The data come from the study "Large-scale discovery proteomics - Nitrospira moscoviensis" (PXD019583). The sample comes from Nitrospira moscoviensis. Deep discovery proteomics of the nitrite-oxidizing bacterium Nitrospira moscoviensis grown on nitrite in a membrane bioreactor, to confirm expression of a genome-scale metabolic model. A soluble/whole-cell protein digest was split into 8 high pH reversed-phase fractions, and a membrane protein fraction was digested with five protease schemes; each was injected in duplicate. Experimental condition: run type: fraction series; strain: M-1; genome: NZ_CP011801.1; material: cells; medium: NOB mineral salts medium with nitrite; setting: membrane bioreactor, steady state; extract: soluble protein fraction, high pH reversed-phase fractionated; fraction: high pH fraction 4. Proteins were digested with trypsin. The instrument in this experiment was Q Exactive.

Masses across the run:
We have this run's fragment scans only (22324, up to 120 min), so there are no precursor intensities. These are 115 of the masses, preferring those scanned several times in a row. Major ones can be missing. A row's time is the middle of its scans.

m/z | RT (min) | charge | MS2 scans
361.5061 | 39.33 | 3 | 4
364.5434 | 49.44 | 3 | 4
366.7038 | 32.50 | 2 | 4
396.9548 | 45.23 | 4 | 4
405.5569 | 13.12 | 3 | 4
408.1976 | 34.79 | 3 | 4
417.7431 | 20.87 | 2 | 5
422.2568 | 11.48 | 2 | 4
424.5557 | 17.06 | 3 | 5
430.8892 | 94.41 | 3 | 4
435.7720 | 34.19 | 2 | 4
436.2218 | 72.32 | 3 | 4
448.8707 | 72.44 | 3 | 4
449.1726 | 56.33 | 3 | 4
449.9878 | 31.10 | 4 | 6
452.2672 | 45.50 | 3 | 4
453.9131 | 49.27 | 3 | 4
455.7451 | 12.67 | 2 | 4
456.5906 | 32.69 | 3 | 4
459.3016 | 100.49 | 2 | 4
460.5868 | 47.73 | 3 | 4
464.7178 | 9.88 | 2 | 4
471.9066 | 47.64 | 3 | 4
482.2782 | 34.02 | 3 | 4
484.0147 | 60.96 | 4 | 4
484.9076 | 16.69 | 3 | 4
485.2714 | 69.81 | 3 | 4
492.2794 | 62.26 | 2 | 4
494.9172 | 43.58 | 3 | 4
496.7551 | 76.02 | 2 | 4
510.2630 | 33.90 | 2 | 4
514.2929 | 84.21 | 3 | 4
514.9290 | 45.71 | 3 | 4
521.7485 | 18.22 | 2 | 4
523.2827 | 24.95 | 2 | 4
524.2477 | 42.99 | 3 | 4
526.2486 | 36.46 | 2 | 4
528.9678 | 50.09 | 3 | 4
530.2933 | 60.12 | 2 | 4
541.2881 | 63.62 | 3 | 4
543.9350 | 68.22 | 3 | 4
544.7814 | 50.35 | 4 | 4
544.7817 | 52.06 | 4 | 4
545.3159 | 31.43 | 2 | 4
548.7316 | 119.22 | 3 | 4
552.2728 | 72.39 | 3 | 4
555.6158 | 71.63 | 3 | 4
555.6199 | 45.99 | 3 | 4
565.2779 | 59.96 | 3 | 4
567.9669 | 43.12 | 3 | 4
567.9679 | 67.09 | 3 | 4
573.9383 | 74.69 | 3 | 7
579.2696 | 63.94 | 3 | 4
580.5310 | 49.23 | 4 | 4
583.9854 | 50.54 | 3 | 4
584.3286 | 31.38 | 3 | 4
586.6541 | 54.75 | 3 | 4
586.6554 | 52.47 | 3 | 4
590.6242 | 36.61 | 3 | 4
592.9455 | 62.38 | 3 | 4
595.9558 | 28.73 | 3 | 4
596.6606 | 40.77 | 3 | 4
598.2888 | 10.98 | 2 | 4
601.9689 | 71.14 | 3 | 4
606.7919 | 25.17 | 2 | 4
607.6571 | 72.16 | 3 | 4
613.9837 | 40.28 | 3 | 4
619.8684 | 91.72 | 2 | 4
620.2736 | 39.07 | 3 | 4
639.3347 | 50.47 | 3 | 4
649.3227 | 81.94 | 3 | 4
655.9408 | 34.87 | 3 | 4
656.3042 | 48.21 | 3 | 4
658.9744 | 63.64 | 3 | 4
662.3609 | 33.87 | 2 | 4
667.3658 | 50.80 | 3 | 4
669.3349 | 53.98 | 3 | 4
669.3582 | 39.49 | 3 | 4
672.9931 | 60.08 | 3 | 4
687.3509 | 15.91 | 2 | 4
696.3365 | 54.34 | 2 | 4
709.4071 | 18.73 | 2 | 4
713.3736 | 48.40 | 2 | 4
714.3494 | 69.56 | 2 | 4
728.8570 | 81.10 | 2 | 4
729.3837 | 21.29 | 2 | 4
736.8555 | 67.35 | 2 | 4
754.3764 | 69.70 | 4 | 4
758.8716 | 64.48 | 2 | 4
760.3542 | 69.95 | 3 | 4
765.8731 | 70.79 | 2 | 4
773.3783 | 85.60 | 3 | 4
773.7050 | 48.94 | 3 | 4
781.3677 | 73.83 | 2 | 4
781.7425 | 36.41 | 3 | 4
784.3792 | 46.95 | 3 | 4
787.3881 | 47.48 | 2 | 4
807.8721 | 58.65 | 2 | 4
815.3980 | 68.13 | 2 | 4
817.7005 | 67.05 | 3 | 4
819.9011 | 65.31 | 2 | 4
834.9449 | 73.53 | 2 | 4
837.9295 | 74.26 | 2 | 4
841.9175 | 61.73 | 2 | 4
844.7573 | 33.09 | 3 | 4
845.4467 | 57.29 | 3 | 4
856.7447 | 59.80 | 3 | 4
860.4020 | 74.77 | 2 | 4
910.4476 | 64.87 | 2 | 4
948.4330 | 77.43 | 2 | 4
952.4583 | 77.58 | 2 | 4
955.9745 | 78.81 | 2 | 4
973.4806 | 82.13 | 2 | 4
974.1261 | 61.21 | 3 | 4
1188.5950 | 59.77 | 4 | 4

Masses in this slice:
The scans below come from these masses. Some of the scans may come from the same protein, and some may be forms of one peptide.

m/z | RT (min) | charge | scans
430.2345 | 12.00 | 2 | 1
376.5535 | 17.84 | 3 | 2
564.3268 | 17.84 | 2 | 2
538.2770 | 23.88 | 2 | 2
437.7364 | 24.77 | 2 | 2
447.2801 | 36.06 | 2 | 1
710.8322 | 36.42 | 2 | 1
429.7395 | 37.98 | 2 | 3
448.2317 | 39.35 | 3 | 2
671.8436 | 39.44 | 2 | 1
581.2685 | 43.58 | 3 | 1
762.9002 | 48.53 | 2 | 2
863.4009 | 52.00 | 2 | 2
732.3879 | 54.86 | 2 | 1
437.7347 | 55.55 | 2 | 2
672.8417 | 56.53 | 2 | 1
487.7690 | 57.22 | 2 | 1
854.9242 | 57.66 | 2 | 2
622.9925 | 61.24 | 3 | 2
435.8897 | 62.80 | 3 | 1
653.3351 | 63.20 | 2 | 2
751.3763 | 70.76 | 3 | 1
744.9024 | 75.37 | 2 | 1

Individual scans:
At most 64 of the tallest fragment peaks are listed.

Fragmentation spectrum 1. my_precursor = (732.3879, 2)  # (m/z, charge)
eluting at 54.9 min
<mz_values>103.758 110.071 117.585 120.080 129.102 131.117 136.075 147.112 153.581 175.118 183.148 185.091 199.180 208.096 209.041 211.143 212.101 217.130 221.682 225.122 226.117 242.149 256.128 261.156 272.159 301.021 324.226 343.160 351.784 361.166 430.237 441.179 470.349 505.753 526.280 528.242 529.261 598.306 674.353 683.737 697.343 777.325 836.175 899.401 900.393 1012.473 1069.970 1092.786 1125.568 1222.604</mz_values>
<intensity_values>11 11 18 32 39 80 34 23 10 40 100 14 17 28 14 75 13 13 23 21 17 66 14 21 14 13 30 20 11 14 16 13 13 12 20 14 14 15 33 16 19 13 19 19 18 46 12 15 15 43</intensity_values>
Likeliest peptide: LQPLLSDYTTANK, probability 95%
Fragment assignments:
  129.102 y1-H2O
  136.075 immonium Y
  147.112 y1
  225.122 b2-NH3
  242.149 b2
  261.156 y2
  697.343 y6
  899.401 y8
  1012.473 y9
  1125.568 y10
  1222.604 y11

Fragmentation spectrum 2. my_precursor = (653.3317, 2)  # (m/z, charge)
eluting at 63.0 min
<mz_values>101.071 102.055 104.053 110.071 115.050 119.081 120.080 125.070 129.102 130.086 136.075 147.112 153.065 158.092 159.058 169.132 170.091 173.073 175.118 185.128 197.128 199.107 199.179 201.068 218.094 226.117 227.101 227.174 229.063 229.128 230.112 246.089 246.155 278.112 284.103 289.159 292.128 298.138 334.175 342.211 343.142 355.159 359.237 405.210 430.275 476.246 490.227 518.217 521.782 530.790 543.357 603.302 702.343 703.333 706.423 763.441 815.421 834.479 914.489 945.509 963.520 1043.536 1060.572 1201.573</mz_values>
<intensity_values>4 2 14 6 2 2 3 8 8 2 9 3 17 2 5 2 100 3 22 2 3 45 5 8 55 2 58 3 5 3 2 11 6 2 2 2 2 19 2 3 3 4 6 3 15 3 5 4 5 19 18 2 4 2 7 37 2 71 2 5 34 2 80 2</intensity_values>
Likeliest peptide: NMPEAGYLALAR, probability 99%
Fragment assignments:
  102.055 immonium E
  104.053 immonium M
  136.075 immonium Y
  158.092 y1-NH3
  175.118 y1
  185.128 internal-LA
  199.107 internal-PE-CO
  218.094 a2
  227.101 internal-PE
  229.063 b2-NH3
  229.128 y2-NH3
  246.089 b2
  246.155 y2
  292.128 internal-AGY
  298.138 internal-PEA
  334.175 internal-GYL
  342.211 y3-NH3
  343.142 b3
  355.159 internal-PEAG
  359.237 y3
  405.210 internal-AGYL
  430.275 y4
  521.782 y10-H2O++
  530.790 y10++
  543.357 y5
  706.423 y6
  763.441 y7
  834.479 y8
  945.509 y9-H2O
  963.520 y9
  1060.572 y10

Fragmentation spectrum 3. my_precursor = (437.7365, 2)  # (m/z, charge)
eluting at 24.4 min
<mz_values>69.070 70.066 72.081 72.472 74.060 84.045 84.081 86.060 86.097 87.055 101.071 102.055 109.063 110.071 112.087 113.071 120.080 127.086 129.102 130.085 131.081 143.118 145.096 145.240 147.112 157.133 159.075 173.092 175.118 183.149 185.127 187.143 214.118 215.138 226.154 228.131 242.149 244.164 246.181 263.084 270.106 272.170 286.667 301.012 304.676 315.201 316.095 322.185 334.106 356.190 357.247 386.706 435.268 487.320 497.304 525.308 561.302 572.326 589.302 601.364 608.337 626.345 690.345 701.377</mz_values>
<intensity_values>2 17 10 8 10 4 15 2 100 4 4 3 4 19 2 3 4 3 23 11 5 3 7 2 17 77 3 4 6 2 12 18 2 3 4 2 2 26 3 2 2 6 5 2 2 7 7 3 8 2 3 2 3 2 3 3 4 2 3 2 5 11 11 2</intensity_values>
Likeliest peptide: AIEGM(ox)LPK, probability 99%
Fragment assignments:
  70.066 immonium P
  84.045 immonium E-H2O
  84.081 immonium K-NH3
  86.097 immonium L/I
  102.055 immonium E
  129.102 y1-H2O
  130.085 y1-NH3
  147.112 y1
  157.133 a2
  185.127 b2
  226.154 y2-H2O
  244.164 y2
  316.095 internal-EGM(ox)-H2O
  334.106 internal-EGM(ox)
  357.247 y3
  497.304 y5-CH4SO
  561.302 y5
  626.345 y6-CH4SO
  690.345 y6

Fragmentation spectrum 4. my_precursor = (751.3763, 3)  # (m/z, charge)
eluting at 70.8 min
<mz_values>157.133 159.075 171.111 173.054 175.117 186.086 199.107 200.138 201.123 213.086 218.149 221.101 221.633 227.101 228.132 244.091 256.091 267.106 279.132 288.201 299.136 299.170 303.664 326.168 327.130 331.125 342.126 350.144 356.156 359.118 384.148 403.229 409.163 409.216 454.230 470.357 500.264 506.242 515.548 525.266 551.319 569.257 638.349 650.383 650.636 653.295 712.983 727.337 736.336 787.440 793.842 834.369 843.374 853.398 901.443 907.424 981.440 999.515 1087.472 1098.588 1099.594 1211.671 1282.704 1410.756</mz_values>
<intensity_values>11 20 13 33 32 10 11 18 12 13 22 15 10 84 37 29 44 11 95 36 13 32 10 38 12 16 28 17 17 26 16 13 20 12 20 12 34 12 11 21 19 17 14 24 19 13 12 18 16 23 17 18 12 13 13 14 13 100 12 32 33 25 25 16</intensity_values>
Likeliest peptide: GTDGADPEVQAIVPDHVGFTVK, probability 90%
Fragment assignments:
  159.075 b2
  244.091 internal-DGA
  256.091 b3-H2O
  299.170 internal-VQA
  326.168 internal-PEV
  331.125 b4
  342.126 internal-DPE
  350.144 internal-PDH
  359.118 internal-DGAD
  384.148 b5-H2O
  454.230 internal-PEVQ
  500.264 y9++
  525.266 internal-PEVQA
  551.319 y5
  638.349 internal-PEVQAI
  650.383 y6
  787.440 y7
  999.515 y9
  1098.588 y10
  1099.594 y10 iso1
  1211.671 y11
  1282.704 y12
  1410.756 y13

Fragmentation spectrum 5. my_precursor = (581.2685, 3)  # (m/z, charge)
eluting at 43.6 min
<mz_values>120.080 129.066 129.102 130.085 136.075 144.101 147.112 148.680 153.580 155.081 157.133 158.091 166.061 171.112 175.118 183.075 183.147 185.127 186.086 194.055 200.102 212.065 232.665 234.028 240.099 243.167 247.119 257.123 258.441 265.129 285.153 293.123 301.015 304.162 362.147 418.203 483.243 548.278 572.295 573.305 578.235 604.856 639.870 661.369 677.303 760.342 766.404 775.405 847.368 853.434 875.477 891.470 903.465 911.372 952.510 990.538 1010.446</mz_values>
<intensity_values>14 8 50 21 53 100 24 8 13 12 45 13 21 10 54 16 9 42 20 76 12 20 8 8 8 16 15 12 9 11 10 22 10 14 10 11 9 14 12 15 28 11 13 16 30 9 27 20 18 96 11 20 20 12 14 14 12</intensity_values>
Likeliest peptide: LAVGQAQYSM(ox)VC(cam)NER, probability 99%
Fragment assignments:
  136.075 immonium Y
  157.133 a2
  158.091 y1-NH3
  175.118 y1
  185.127 b2
  257.123 internal-GQA
  304.162 y2
  418.203 y3
  578.235 y4
  677.303 y5
  760.342 y6-CH4SO
  847.368 y7-CH4SO
  911.372 y7

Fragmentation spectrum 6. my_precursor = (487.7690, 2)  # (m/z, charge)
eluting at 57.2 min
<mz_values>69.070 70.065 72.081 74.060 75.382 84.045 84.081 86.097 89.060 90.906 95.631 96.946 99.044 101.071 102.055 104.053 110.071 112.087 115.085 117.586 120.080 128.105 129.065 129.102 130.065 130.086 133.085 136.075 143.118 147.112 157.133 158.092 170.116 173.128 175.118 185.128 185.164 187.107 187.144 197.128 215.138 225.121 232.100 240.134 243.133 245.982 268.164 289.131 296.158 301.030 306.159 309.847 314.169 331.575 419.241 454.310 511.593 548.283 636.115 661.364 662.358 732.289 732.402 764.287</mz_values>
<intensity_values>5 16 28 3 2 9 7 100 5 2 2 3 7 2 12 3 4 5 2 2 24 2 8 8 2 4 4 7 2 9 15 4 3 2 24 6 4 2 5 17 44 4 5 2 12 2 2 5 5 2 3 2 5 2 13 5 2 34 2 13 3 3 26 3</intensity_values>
Likeliest peptide: EIAIELMR, probability 99%
Fragment assignments:
  84.045 immonium E-H2O
  86.097 immonium L/I
  102.055 a1
  104.053 immonium M
  112.087 immonium R-NH3
  157.133 internal-IA-CO
  158.092 y1-NH3
  175.118 y1
  185.128 internal-IA
  215.138 a2
  225.121 b2-H2O
  243.133 b2
  289.131 y2-NH3
  296.158 b3-H2O
  306.159 y2
  314.169 b3
  419.241 y3
  548.283 y4
  661.364 y5
  732.402 y6

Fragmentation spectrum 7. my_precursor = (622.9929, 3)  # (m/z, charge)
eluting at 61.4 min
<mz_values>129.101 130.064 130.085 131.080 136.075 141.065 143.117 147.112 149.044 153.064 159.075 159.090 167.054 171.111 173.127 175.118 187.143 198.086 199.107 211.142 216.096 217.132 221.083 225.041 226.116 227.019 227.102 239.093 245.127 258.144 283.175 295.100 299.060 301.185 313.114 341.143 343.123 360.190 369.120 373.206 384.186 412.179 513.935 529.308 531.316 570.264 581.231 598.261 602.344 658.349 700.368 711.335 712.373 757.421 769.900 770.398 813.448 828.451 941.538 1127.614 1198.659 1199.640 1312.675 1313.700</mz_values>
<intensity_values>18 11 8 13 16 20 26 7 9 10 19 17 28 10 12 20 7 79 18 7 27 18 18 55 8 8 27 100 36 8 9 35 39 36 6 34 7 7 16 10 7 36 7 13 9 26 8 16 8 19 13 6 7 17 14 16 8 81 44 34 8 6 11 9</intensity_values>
Likeliest peptide: ASGLPENAWIAVERPEK, probability 99%
Fragment assignments:
  129.101 y1-H2O
  130.085 y1-NH3
  131.080 a2
  141.065 b2-H2O
  147.112 y1
  159.075 b2
  159.090 immonium W
  198.086 b3-H2O
  216.096 b3
  258.144 y2-H2O
  341.143 internal-PEN
  373.206 y3
  412.179 internal-PENA
  529.308 y4
  598.261 internal-PENAW
  658.349 y5
  712.373 y12-H2O++
  757.421 y6
  769.900 y13++
  770.398 y13++ iso1
  828.451 y7
  941.538 y8
  1127.614 y9
  1198.659 y10
  1312.675 y11

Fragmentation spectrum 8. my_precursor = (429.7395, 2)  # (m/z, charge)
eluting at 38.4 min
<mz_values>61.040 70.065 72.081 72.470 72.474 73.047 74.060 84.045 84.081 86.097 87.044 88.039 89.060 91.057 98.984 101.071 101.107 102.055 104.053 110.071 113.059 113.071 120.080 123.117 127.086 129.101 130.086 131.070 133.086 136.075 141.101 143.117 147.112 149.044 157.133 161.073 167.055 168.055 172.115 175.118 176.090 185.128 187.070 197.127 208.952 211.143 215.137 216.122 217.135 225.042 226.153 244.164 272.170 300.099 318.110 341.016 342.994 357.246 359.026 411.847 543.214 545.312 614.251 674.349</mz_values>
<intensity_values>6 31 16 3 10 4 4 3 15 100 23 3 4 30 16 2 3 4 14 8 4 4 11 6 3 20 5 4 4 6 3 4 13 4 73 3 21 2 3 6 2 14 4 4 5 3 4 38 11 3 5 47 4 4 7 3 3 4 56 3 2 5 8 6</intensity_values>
Compared with scan 3, the neutral mass is about 15.99 Da lighter. Shared peaks include scan 3's b2, y1, y2 and y3. Shifted by that mass: that scan's y5 to 545.312, y6 to 674.349.
Likeliest peptide: AIEGMLPK, probability 99%
Fragment assignments:
  70.065 immonium P
  84.045 immonium E-H2O
  84.081 immonium K-NH3
  86.097 immonium L/I
  101.107 immonium K
  102.055 immonium E
  104.053 immonium M
  129.101 y1-H2O
  130.086 y1-NH3
  147.112 y1
  157.133 a2
  185.128 b2
  187.070 internal-EG
  211.143 internal-LP
  226.153 y2-H2O
  244.164 y2
  300.099 internal-EGM-H2O
  318.110 internal-EGM
  357.246 y3
  545.312 y5
  674.349 y6

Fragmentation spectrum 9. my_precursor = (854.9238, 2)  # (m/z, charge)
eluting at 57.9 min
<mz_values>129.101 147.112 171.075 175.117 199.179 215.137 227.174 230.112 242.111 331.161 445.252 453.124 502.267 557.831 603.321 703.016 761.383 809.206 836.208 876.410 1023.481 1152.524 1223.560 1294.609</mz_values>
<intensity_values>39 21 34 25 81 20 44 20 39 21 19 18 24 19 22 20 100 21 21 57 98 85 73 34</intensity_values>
Likeliest peptide: LLTSAAEFDSATGGVNR, probability 99%
Fragment assignments:
  175.117 y1
  199.179 a2
  215.137 internal-LT
  227.174 b2
  230.112 internal-SAA
  331.161 internal-TSAA
  445.252 y4
  502.267 y5
  603.321 y6
  761.383 y8
  876.410 y9
  1023.481 y10
  1152.524 y11
  1223.560 y12
  1294.609 y13

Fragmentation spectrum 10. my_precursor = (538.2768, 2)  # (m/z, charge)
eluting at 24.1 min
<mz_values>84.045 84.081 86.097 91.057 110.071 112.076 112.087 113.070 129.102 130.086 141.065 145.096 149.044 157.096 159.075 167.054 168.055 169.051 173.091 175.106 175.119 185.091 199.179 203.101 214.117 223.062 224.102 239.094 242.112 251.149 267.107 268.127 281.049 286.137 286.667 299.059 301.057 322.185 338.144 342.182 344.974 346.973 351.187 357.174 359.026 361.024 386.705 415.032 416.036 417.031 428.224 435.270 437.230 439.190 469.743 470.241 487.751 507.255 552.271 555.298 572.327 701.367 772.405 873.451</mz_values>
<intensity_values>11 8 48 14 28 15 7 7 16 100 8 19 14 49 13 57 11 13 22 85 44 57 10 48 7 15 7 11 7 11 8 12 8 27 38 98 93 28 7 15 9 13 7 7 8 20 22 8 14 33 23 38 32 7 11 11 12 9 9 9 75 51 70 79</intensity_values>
Likeliest peptide: TTTAEHLFR, probability 99%
Fragment assignments:
  84.045 immonium E-H2O
  86.097 immonium L/I
  110.071 immonium H
  112.087 immonium R-NH3
  145.096 internal-TA-CO
  173.091 internal-TA
  175.106 a2
  175.119 y1
  185.091 b2-H2O
  203.101 b2
  251.149 internal-HL
  267.107 internal-EH
  286.137 b3-H2O
  286.667 y4++
  322.185 y2
  338.144 internal-AEH
  342.182 y5-H2O++
  351.187 y5++
  357.174 b4-H2O
  386.705 y6++
  428.224 y7-H2O++
  435.270 y3
  437.230 y7++
  439.190 internal-TAEH
  487.751 y8++
  555.298 y4-NH3
  572.327 y4
  701.367 y5
  772.405 y6
  873.451 y7

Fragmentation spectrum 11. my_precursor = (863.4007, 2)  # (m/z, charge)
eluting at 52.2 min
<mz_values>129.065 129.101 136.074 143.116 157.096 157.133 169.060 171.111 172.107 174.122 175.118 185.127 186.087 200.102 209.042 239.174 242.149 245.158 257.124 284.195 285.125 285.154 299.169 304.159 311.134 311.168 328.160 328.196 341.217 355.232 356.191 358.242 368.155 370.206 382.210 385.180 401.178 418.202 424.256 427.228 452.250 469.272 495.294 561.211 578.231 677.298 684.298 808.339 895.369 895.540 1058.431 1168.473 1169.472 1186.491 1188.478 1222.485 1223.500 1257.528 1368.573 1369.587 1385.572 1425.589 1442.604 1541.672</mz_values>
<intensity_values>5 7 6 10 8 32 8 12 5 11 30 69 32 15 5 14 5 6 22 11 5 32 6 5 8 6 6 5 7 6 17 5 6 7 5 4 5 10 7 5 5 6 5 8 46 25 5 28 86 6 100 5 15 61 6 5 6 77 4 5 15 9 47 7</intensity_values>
Compared with scan 5, this peptide measures about 16.00 Da lighter. Recurring here: scan 5's b2, y1, y2, y3, y4 and y5. Shifted by that mass: that scan's y7 to 895.369.
Likeliest peptide: LAVGQAQYSMVC(cam)NER, probability 99%
Fragment assignments:
  129.101 internal-VG-CO
  136.074 immonium Y
  143.116 internal-AV-CO
  157.096 internal-VG
  157.133 a2
  171.111 internal-AV
  172.107 internal-QA-CO
  175.118 y1
  185.127 b2
  186.087 internal-GQ
  200.102 internal-QA
  257.124 internal-GQA
  284.195 b3
  285.154 internal-VGQ
  304.159 y2
  328.160 internal-QAQ
  341.217 b4
  356.191 internal-AVGQ
  385.180 internal-GQAQ
  401.178 y3-NH3
  418.202 y3
  452.250 b5-NH3
  469.272 b5
  578.231 y4
  677.298 y5
  808.339 y6
  895.369 y7
  1058.431 y8
  1168.473 y9-H2O
  1169.472 y9-NH3
  1186.491 y9
  1257.528 y10
  1385.572 y11
  1425.589 y12-NH3
  1442.604 y12
  1541.672 y13

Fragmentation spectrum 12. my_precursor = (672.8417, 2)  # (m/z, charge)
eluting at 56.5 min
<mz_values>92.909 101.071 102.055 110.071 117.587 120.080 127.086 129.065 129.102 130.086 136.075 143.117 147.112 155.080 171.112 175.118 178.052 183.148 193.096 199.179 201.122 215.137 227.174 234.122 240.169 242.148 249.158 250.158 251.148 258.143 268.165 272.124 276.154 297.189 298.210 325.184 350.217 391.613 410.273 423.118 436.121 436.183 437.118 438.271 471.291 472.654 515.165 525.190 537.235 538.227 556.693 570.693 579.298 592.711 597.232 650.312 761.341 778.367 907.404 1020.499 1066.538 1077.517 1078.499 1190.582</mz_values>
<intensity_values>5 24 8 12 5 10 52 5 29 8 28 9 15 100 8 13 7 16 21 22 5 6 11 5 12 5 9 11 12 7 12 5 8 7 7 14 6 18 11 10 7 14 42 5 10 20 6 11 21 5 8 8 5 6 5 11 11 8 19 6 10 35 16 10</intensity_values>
Likeliest peptide: GPIGLEQLTC(cam)EK, probability 99%
Fragment assignments:
  101.071 immonium Q
  102.055 immonium E
  127.086 a2
  129.102 y1-H2O
  130.086 y1-NH3
  143.117 internal-IG-CO
  147.112 y1
  155.080 b2
  171.112 internal-IG
  215.137 internal-LT
  240.169 a3
  242.148 internal-QL
  250.158 b3-H2O
  258.143 y2-H2O
  268.165 b3
  276.154 y2
  297.189 a4
  325.184 b4
  410.273 a5
  436.183 y3
  438.271 b5
  537.235 y4
  650.312 y5
  761.341 y6-NH3
  778.367 y6
  907.404 y7
  1020.499 y8
  1077.517 y9
  1190.582 y10

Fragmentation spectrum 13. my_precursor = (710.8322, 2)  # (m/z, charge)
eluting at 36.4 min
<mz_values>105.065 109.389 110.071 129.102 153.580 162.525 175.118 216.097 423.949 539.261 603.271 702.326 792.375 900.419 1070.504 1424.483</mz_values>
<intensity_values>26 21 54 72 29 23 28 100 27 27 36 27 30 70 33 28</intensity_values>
Likeliest peptide: SQAGLFDVSHM(ox)GR, probability 90%
Fragment assignments:
  110.071 immonium H
  175.118 y1
  216.097 b2
  539.261 y9++
  603.271 y5
  702.326 y6

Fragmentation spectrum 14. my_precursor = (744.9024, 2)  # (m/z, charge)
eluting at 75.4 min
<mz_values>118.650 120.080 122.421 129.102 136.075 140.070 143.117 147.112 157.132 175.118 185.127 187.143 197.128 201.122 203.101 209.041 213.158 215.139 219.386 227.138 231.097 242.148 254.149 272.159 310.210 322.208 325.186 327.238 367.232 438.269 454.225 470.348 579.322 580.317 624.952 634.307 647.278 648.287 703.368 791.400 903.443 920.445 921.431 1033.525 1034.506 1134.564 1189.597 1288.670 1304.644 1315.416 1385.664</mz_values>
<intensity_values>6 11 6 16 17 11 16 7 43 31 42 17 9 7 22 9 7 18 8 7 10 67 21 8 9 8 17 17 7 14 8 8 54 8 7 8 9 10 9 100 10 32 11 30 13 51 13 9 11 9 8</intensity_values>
Likeliest peptide: ALGLTLEPDIQYR, probability 99%
Fragment assignments:
  136.075 immonium Y
  157.132 a2
  175.118 y1
  185.127 b2
  187.143 internal-LT-CO
  197.128 internal-LT-H2O
  215.139 internal-LT
  242.148 b3
  254.149 internal-GLT-H2O
  272.159 internal-GLT
  438.269 b5-H2O
  454.225 internal-PDIQ
  579.322 y4
  791.400 y6
  920.445 y7
  1033.525 y8
  1134.564 y9

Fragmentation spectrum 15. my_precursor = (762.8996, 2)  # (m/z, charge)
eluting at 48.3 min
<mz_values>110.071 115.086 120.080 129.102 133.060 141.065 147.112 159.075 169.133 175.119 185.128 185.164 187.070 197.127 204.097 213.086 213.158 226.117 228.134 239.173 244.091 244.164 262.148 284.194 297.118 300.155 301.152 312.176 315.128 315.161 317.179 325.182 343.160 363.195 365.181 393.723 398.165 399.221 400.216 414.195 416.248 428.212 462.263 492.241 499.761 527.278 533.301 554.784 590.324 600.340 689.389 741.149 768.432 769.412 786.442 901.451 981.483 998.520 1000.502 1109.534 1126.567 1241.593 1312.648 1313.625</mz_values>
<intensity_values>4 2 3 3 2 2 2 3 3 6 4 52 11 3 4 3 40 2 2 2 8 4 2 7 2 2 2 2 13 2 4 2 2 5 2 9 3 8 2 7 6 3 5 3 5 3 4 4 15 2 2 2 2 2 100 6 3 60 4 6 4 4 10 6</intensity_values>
Likeliest peptide: VIADQPDPVGAVTSR, probability 99%
Fragment assignments:
  159.075 internal-AD-CO
  169.133 internal-PV-CO
  175.119 y1
  185.128 internal-IA
  185.164 a2
  187.070 internal-AD
  197.127 internal-PV
  213.086 internal-PD
  213.158 b2
  226.117 internal-QP
  228.134 internal-VGA
  244.091 internal-DQ
  262.148 y2
  284.194 b3
  300.155 internal-IAD
  315.128 internal-ADQ
  325.182 internal-PVGA
  363.195 y3
  393.723 y8++
  399.221 b4
  428.212 internal-IADQ
  462.263 y4
  499.761 y10++
  527.278 b5
  533.301 y5
  554.784 y11-H2O++
  590.324 y6
  689.389 y7
  768.432 y8-H2O
  769.412 y8-NH3
  786.442 y8
  981.483 y10-NH3
  998.520 y10
  1126.567 y11
  1241.593 y12
  1312.648 y13

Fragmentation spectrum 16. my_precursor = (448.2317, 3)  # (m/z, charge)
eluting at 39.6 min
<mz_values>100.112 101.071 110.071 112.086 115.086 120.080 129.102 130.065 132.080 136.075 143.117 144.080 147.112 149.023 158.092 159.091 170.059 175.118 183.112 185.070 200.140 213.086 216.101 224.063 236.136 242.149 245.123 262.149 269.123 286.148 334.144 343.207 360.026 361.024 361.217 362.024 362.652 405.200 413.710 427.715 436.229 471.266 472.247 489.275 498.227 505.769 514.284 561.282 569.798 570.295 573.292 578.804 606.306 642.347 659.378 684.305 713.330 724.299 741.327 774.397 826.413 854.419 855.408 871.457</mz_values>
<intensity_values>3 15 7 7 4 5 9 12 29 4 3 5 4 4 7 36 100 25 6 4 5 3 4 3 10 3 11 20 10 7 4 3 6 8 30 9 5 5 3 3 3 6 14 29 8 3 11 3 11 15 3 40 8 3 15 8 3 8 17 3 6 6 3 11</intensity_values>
Likeliest peptide: WERPDGLQVSR, probability 99%
Fragment assignments:
  101.071 immonium Q
  112.086 immonium R-NH3
  158.092 y1-NH3
  159.091 immonium W
  175.118 y1
  213.086 internal-PD
  236.136 y4-H2O++
  242.149 internal-LQ
  245.123 y2-NH3
  262.149 y2
  286.148 internal-ER
  334.144 b5-NH3++
  343.207 y3-H2O
  361.217 y3
  362.652 b6-NH3++
  436.229 y8++
  471.266 y4-H2O
  472.247 y4-NH3
  489.275 y4
  498.227 internal-ERPD
  505.769 y9-NH3++
  514.284 y9++
  569.798 y10-H2O++
  570.295 y10-NH3++
  578.804 y10++
  642.347 y6-NH3
  659.378 y6
  684.305 b5
  713.330 a6
  724.299 b6-NH3
  741.327 b6
  871.457 y8

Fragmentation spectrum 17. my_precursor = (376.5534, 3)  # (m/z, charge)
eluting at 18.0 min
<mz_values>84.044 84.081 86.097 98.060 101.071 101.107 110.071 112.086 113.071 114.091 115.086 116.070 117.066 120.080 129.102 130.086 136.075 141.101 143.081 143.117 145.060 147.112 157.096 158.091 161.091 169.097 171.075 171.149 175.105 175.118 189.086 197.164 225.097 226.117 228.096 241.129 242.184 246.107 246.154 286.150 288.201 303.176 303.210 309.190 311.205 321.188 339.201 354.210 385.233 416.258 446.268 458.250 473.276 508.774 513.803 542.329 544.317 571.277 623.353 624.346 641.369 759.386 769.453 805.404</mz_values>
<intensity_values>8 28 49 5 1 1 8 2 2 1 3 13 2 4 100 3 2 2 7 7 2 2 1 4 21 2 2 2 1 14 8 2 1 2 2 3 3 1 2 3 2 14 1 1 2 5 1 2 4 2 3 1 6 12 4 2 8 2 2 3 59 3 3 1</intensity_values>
Likeliest peptide: TSGLKPAGLGAR, probability 99%
Fragment assignments:
  84.081 immonium K-NH3
  86.097 immonium L/I
  101.107 immonium K
  112.086 immonium R-NH3
  117.066 internal-SG-CO
  141.101 internal-PA-CO
  145.060 internal-SG
  158.091 y1-NH3
  161.091 a2
  169.097 internal-PA
  171.075 b2-H2O
  175.118 y1
  189.086 b2
  226.117 internal-PAG
  228.096 b3-H2O
  242.184 internal-LK
  246.107 b3
  246.154 y2
  286.150 y3-NH3
  303.176 y3
  321.188 y7++
  339.201 internal-PAGL
  354.210 internal-KPAG
  385.233 y8++
  416.258 y4
  473.276 y5
  513.803 y11++
  544.317 y6
  624.346 y7-NH3
  641.369 y7
  769.453 y8

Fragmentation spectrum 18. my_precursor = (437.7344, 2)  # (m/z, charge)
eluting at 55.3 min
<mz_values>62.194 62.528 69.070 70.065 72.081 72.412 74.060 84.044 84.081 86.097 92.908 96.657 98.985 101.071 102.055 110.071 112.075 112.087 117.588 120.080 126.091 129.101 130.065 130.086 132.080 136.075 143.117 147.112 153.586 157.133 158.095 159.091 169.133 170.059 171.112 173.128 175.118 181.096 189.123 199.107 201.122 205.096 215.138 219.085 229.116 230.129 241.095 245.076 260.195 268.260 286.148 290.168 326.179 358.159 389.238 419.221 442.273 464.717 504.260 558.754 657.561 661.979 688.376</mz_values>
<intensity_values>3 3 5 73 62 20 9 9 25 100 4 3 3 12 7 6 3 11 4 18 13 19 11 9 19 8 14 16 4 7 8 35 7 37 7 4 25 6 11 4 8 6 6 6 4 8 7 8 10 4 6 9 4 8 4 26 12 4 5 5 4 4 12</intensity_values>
Likeliest peptide: WAIDELK, probability 98%
Fragment assignments:
  84.044 immonium E-H2O
  84.081 immonium K-NH3
  86.097 immonium L/I
  102.055 immonium E
  129.101 y1-H2O
  130.086 y1-NH3
  147.112 y1
  159.091 immonium W
  230.129 a2
  260.195 y2
  358.159 internal-IDE
  389.238 y3
  504.260 y4
  688.376 y6

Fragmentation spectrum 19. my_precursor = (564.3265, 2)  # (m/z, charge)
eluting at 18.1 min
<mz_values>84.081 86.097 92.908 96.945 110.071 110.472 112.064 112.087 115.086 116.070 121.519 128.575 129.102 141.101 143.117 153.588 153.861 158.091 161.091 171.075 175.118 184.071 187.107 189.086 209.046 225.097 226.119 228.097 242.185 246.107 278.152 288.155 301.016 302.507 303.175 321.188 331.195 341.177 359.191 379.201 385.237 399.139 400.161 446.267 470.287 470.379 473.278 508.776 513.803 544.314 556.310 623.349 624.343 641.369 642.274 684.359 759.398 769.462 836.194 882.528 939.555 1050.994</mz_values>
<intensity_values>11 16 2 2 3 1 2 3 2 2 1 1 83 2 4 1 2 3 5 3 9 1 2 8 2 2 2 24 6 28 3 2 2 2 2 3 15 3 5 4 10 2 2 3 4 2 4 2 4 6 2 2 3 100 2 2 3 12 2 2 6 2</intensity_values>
Same neutral mass as scan 17, in a different charge state and at about the same time. Recurring here: that scan's y3, y5, y6, y7, y7++, y8, y8++ and y11++.
Likeliest peptide: TSGLKPAGLGAR, probability 99%
Fragment assignments:
  84.081 immonium K-NH3
  86.097 immonium L/I
  112.087 immonium R-NH3
  158.091 y1-NH3
  161.091 a2
  171.075 b2-H2O
  175.118 y1
  189.086 b2
  226.119 internal-PAG
  228.097 b3-H2O
  242.185 internal-LK
  246.107 b3
  303.175 y3
  321.188 y7++
  331.195 a4
  341.177 b4-H2O
  359.191 b4
  385.237 y8++
  470.287 y10++
  473.278 y5
  513.803 y11++
  544.314 y6
  624.343 y7-NH3
  641.369 y7
  769.462 y8

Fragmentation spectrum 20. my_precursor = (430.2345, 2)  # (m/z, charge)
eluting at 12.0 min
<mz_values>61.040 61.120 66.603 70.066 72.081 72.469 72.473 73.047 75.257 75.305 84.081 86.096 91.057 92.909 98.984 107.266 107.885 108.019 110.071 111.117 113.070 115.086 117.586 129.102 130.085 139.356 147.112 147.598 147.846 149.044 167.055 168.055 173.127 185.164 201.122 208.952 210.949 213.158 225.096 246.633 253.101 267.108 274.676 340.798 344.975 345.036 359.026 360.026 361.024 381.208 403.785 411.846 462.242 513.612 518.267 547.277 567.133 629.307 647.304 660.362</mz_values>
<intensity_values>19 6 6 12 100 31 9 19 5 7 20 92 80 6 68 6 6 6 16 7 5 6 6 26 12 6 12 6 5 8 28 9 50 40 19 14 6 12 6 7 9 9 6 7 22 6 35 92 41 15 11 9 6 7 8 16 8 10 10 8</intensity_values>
Likeliest peptide: VLEHSFK, probability 95%
Fragment assignments:
  72.081 immonium V
  84.081 immonium K-NH3
  86.096 immonium L/I
  110.071 immonium H
  129.102 y1-H2O
  130.085 y1-NH3
  147.112 y1
  185.164 a2
  213.158 b2
  381.208 y3
  518.267 y4
  629.307 y5-H2O
  647.304 y5

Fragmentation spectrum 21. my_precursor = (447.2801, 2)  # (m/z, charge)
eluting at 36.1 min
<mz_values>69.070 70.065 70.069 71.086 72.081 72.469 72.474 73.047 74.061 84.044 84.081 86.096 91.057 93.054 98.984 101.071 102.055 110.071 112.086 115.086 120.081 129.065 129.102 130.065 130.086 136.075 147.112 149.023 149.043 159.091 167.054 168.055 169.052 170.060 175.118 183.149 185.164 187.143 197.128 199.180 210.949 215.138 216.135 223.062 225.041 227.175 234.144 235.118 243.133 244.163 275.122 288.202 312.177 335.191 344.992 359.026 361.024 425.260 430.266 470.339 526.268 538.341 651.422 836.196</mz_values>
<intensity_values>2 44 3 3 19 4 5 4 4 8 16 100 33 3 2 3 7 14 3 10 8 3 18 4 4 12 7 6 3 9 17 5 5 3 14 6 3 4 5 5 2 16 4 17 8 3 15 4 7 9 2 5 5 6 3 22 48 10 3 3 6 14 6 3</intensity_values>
Likeliest peptide: ELLIIHR, probability 60% / ELILLHR, probability 35%
The sequence fits with Ile and with Leu.
Fragment assignments for the first candidate:
  84.044 immonium E-H2O
  86.096 immonium L/I
  102.055 a1
  110.071 immonium H
  112.086 immonium R-NH3
  175.118 y1
  215.138 a2
  243.133 b2
  312.177 y2
  425.260 y3
  538.341 y4
  651.422 y5

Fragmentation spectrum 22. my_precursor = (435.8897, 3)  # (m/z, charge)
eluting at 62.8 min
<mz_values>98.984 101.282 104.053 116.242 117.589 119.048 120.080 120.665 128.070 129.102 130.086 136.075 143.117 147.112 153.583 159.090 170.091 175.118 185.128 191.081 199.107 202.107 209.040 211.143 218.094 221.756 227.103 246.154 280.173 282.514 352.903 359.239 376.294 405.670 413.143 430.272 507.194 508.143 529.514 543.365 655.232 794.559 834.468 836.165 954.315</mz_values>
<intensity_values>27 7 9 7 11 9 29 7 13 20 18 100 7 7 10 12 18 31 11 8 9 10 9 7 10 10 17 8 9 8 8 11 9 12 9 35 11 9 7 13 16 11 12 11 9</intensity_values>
Same neutral mass as scan 2, at another charge and at about the same time. Recurring here: that scan's y1, y2, y3, y4, y5 and y8.
Likeliest peptide: NMPEAGYLALAR, probability 99%
Fragment assignments:
  104.053 immonium M
  136.075 immonium Y
  175.118 y1
  218.094 a2
  246.154 y2
  359.239 y3
  430.272 y4
  543.365 y5
  834.468 y8

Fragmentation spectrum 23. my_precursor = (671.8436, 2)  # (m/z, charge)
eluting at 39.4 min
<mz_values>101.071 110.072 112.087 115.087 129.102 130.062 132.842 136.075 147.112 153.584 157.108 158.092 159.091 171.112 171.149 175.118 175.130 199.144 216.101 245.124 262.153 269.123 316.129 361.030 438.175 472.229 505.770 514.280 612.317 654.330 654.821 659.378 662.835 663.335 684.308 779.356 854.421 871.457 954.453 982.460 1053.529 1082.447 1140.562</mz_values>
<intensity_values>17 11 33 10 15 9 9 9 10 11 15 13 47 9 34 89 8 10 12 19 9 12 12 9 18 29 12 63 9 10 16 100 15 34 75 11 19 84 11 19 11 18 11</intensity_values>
The same neutral mass as scan 16, at another charge and at about the same time. The peaks in common include scan 16's b5, y1, y2, y6, y8 and y9++.
Likeliest peptide: WERPDGLQVSR, probability 99%
Fragment assignments:
  101.071 immonium Q
  112.087 immonium R-NH3
  157.108 y1-H2O
  158.092 y1-NH3
  159.091 immonium W
  171.112 internal-GL
  175.118 y1
  245.124 y2-NH3
  262.153 y2
  316.129 b2
  472.229 b3
  505.770 y9-NH3++
  514.280 y9++
  659.378 y6
  662.835 p-H2O++
  663.335 p-NH3++
  684.308 b5
  854.421 b7
  871.457 y8
  982.460 b8

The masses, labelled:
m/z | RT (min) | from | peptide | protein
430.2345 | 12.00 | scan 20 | VLEHSFK | Putative Proteasome, beta subunit (A0A0K2G8F0)
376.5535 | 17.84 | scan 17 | TSGLKPAGLGAR | gcvT
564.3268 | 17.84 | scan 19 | TSGLKPAGLGAR | gcvT
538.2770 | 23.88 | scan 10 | TTTAEHLFR | rplM
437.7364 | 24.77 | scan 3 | AIEGM(ox)LPK | rplM
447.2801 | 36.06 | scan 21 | ELLIIHR (I or L uncertain) | Molybdopterin synthase catalytic subunit (A0A0K2GA93)
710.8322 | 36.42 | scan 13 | SQAGLFDVSHM(ox)GR | gcvT
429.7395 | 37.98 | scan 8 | AIEGMLPK | rplM
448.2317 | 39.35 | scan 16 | WERPDGLQVSR | proA
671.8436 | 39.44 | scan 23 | WERPDGLQVSR | proA
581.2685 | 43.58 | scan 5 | LAVGQAQYSM(ox)VC(cam)NER | gcvT
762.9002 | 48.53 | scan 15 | VIADQPDPVGAVTSR | proA
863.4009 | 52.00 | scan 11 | LAVGQAQYSMVC(cam)NER | gcvT
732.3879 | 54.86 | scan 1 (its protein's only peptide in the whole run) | LQPLLSDYTTANK | Methanolan biosynthesis EpsI domain-containing protein (A0A0K2GG33) (rests on one peptide)
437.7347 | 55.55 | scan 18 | WAIDELK | Molybdopterin synthase catalytic subunit (A0A0K2GA93)
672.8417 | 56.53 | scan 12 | GPIGLEQLTC(cam)EK | proA
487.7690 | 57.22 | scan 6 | EIAIELMR | proA
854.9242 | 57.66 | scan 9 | LLTSAAEFDSATGGVNR | Putative Proteasome, beta subunit (A0A0K2G8F0)
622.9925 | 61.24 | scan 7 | ASGLPENAWIAVERPEK | proA
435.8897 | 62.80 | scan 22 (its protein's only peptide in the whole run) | NMPEAGYLALAR | DsrE family protein (A0A0K2GKS7) (rests on one peptide)
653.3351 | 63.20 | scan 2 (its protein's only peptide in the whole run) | NMPEAGYLALAR | DsrE family protein (A0A0K2GKS7) (rests on one peptide)
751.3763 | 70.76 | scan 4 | GTDGADPEVQAIVPDHVGFTVK | DUF928 domain-containing protein (A0A0K2GEA5)
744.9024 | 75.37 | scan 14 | ALGLTLEPDIQYR | DUF928 domain-containing protein (A0A0K2GEA5)

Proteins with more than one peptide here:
- Scans 3, 8 and 10: 2 peptides of Large ribosomal subunit protein uL13 (rplM, A0A0K2GC42). These scans cover residues 86-94 and 104-111 of its 142 residues.
- Scans 4 and 14: 2 peptides of DUF928 domain-containing protein (NITMOv2_2889, A0A0K2GEA5). These scans cover residues 69-90 and 140-152 of its 254 residues.
- Scans 5, 11, 13, 17 and 19: 3 peptides of Aminomethyltransferase (gcvT, A0A0K2G6S5). These scans cover residues 41-53, 76-90 and 217-228 of its 367 residues.
- Scans 6, 7, 12, 15, 16 and 23: 5 peptides of Gamma-glutamyl phosphate reductase (proA, A0A0K2GAX5). These scans cover residues 97-122, 180-204 and 415-426 of its 454 residues.
- Scans 9 and 20: 2 peptides of Putative Proteasome, beta subunit (NITMOv2_0803, A0A0K2G8F0). These scans cover residues 91-97 and 205-221 of its 257 residues.
- Scans 18 and 21: 2 peptides of Molybdopterin synthase catalytic subunit (NITMOv2_1438, A0A0K2GA93). These scans cover residues 195-201 and 230-236 of its 258 residues.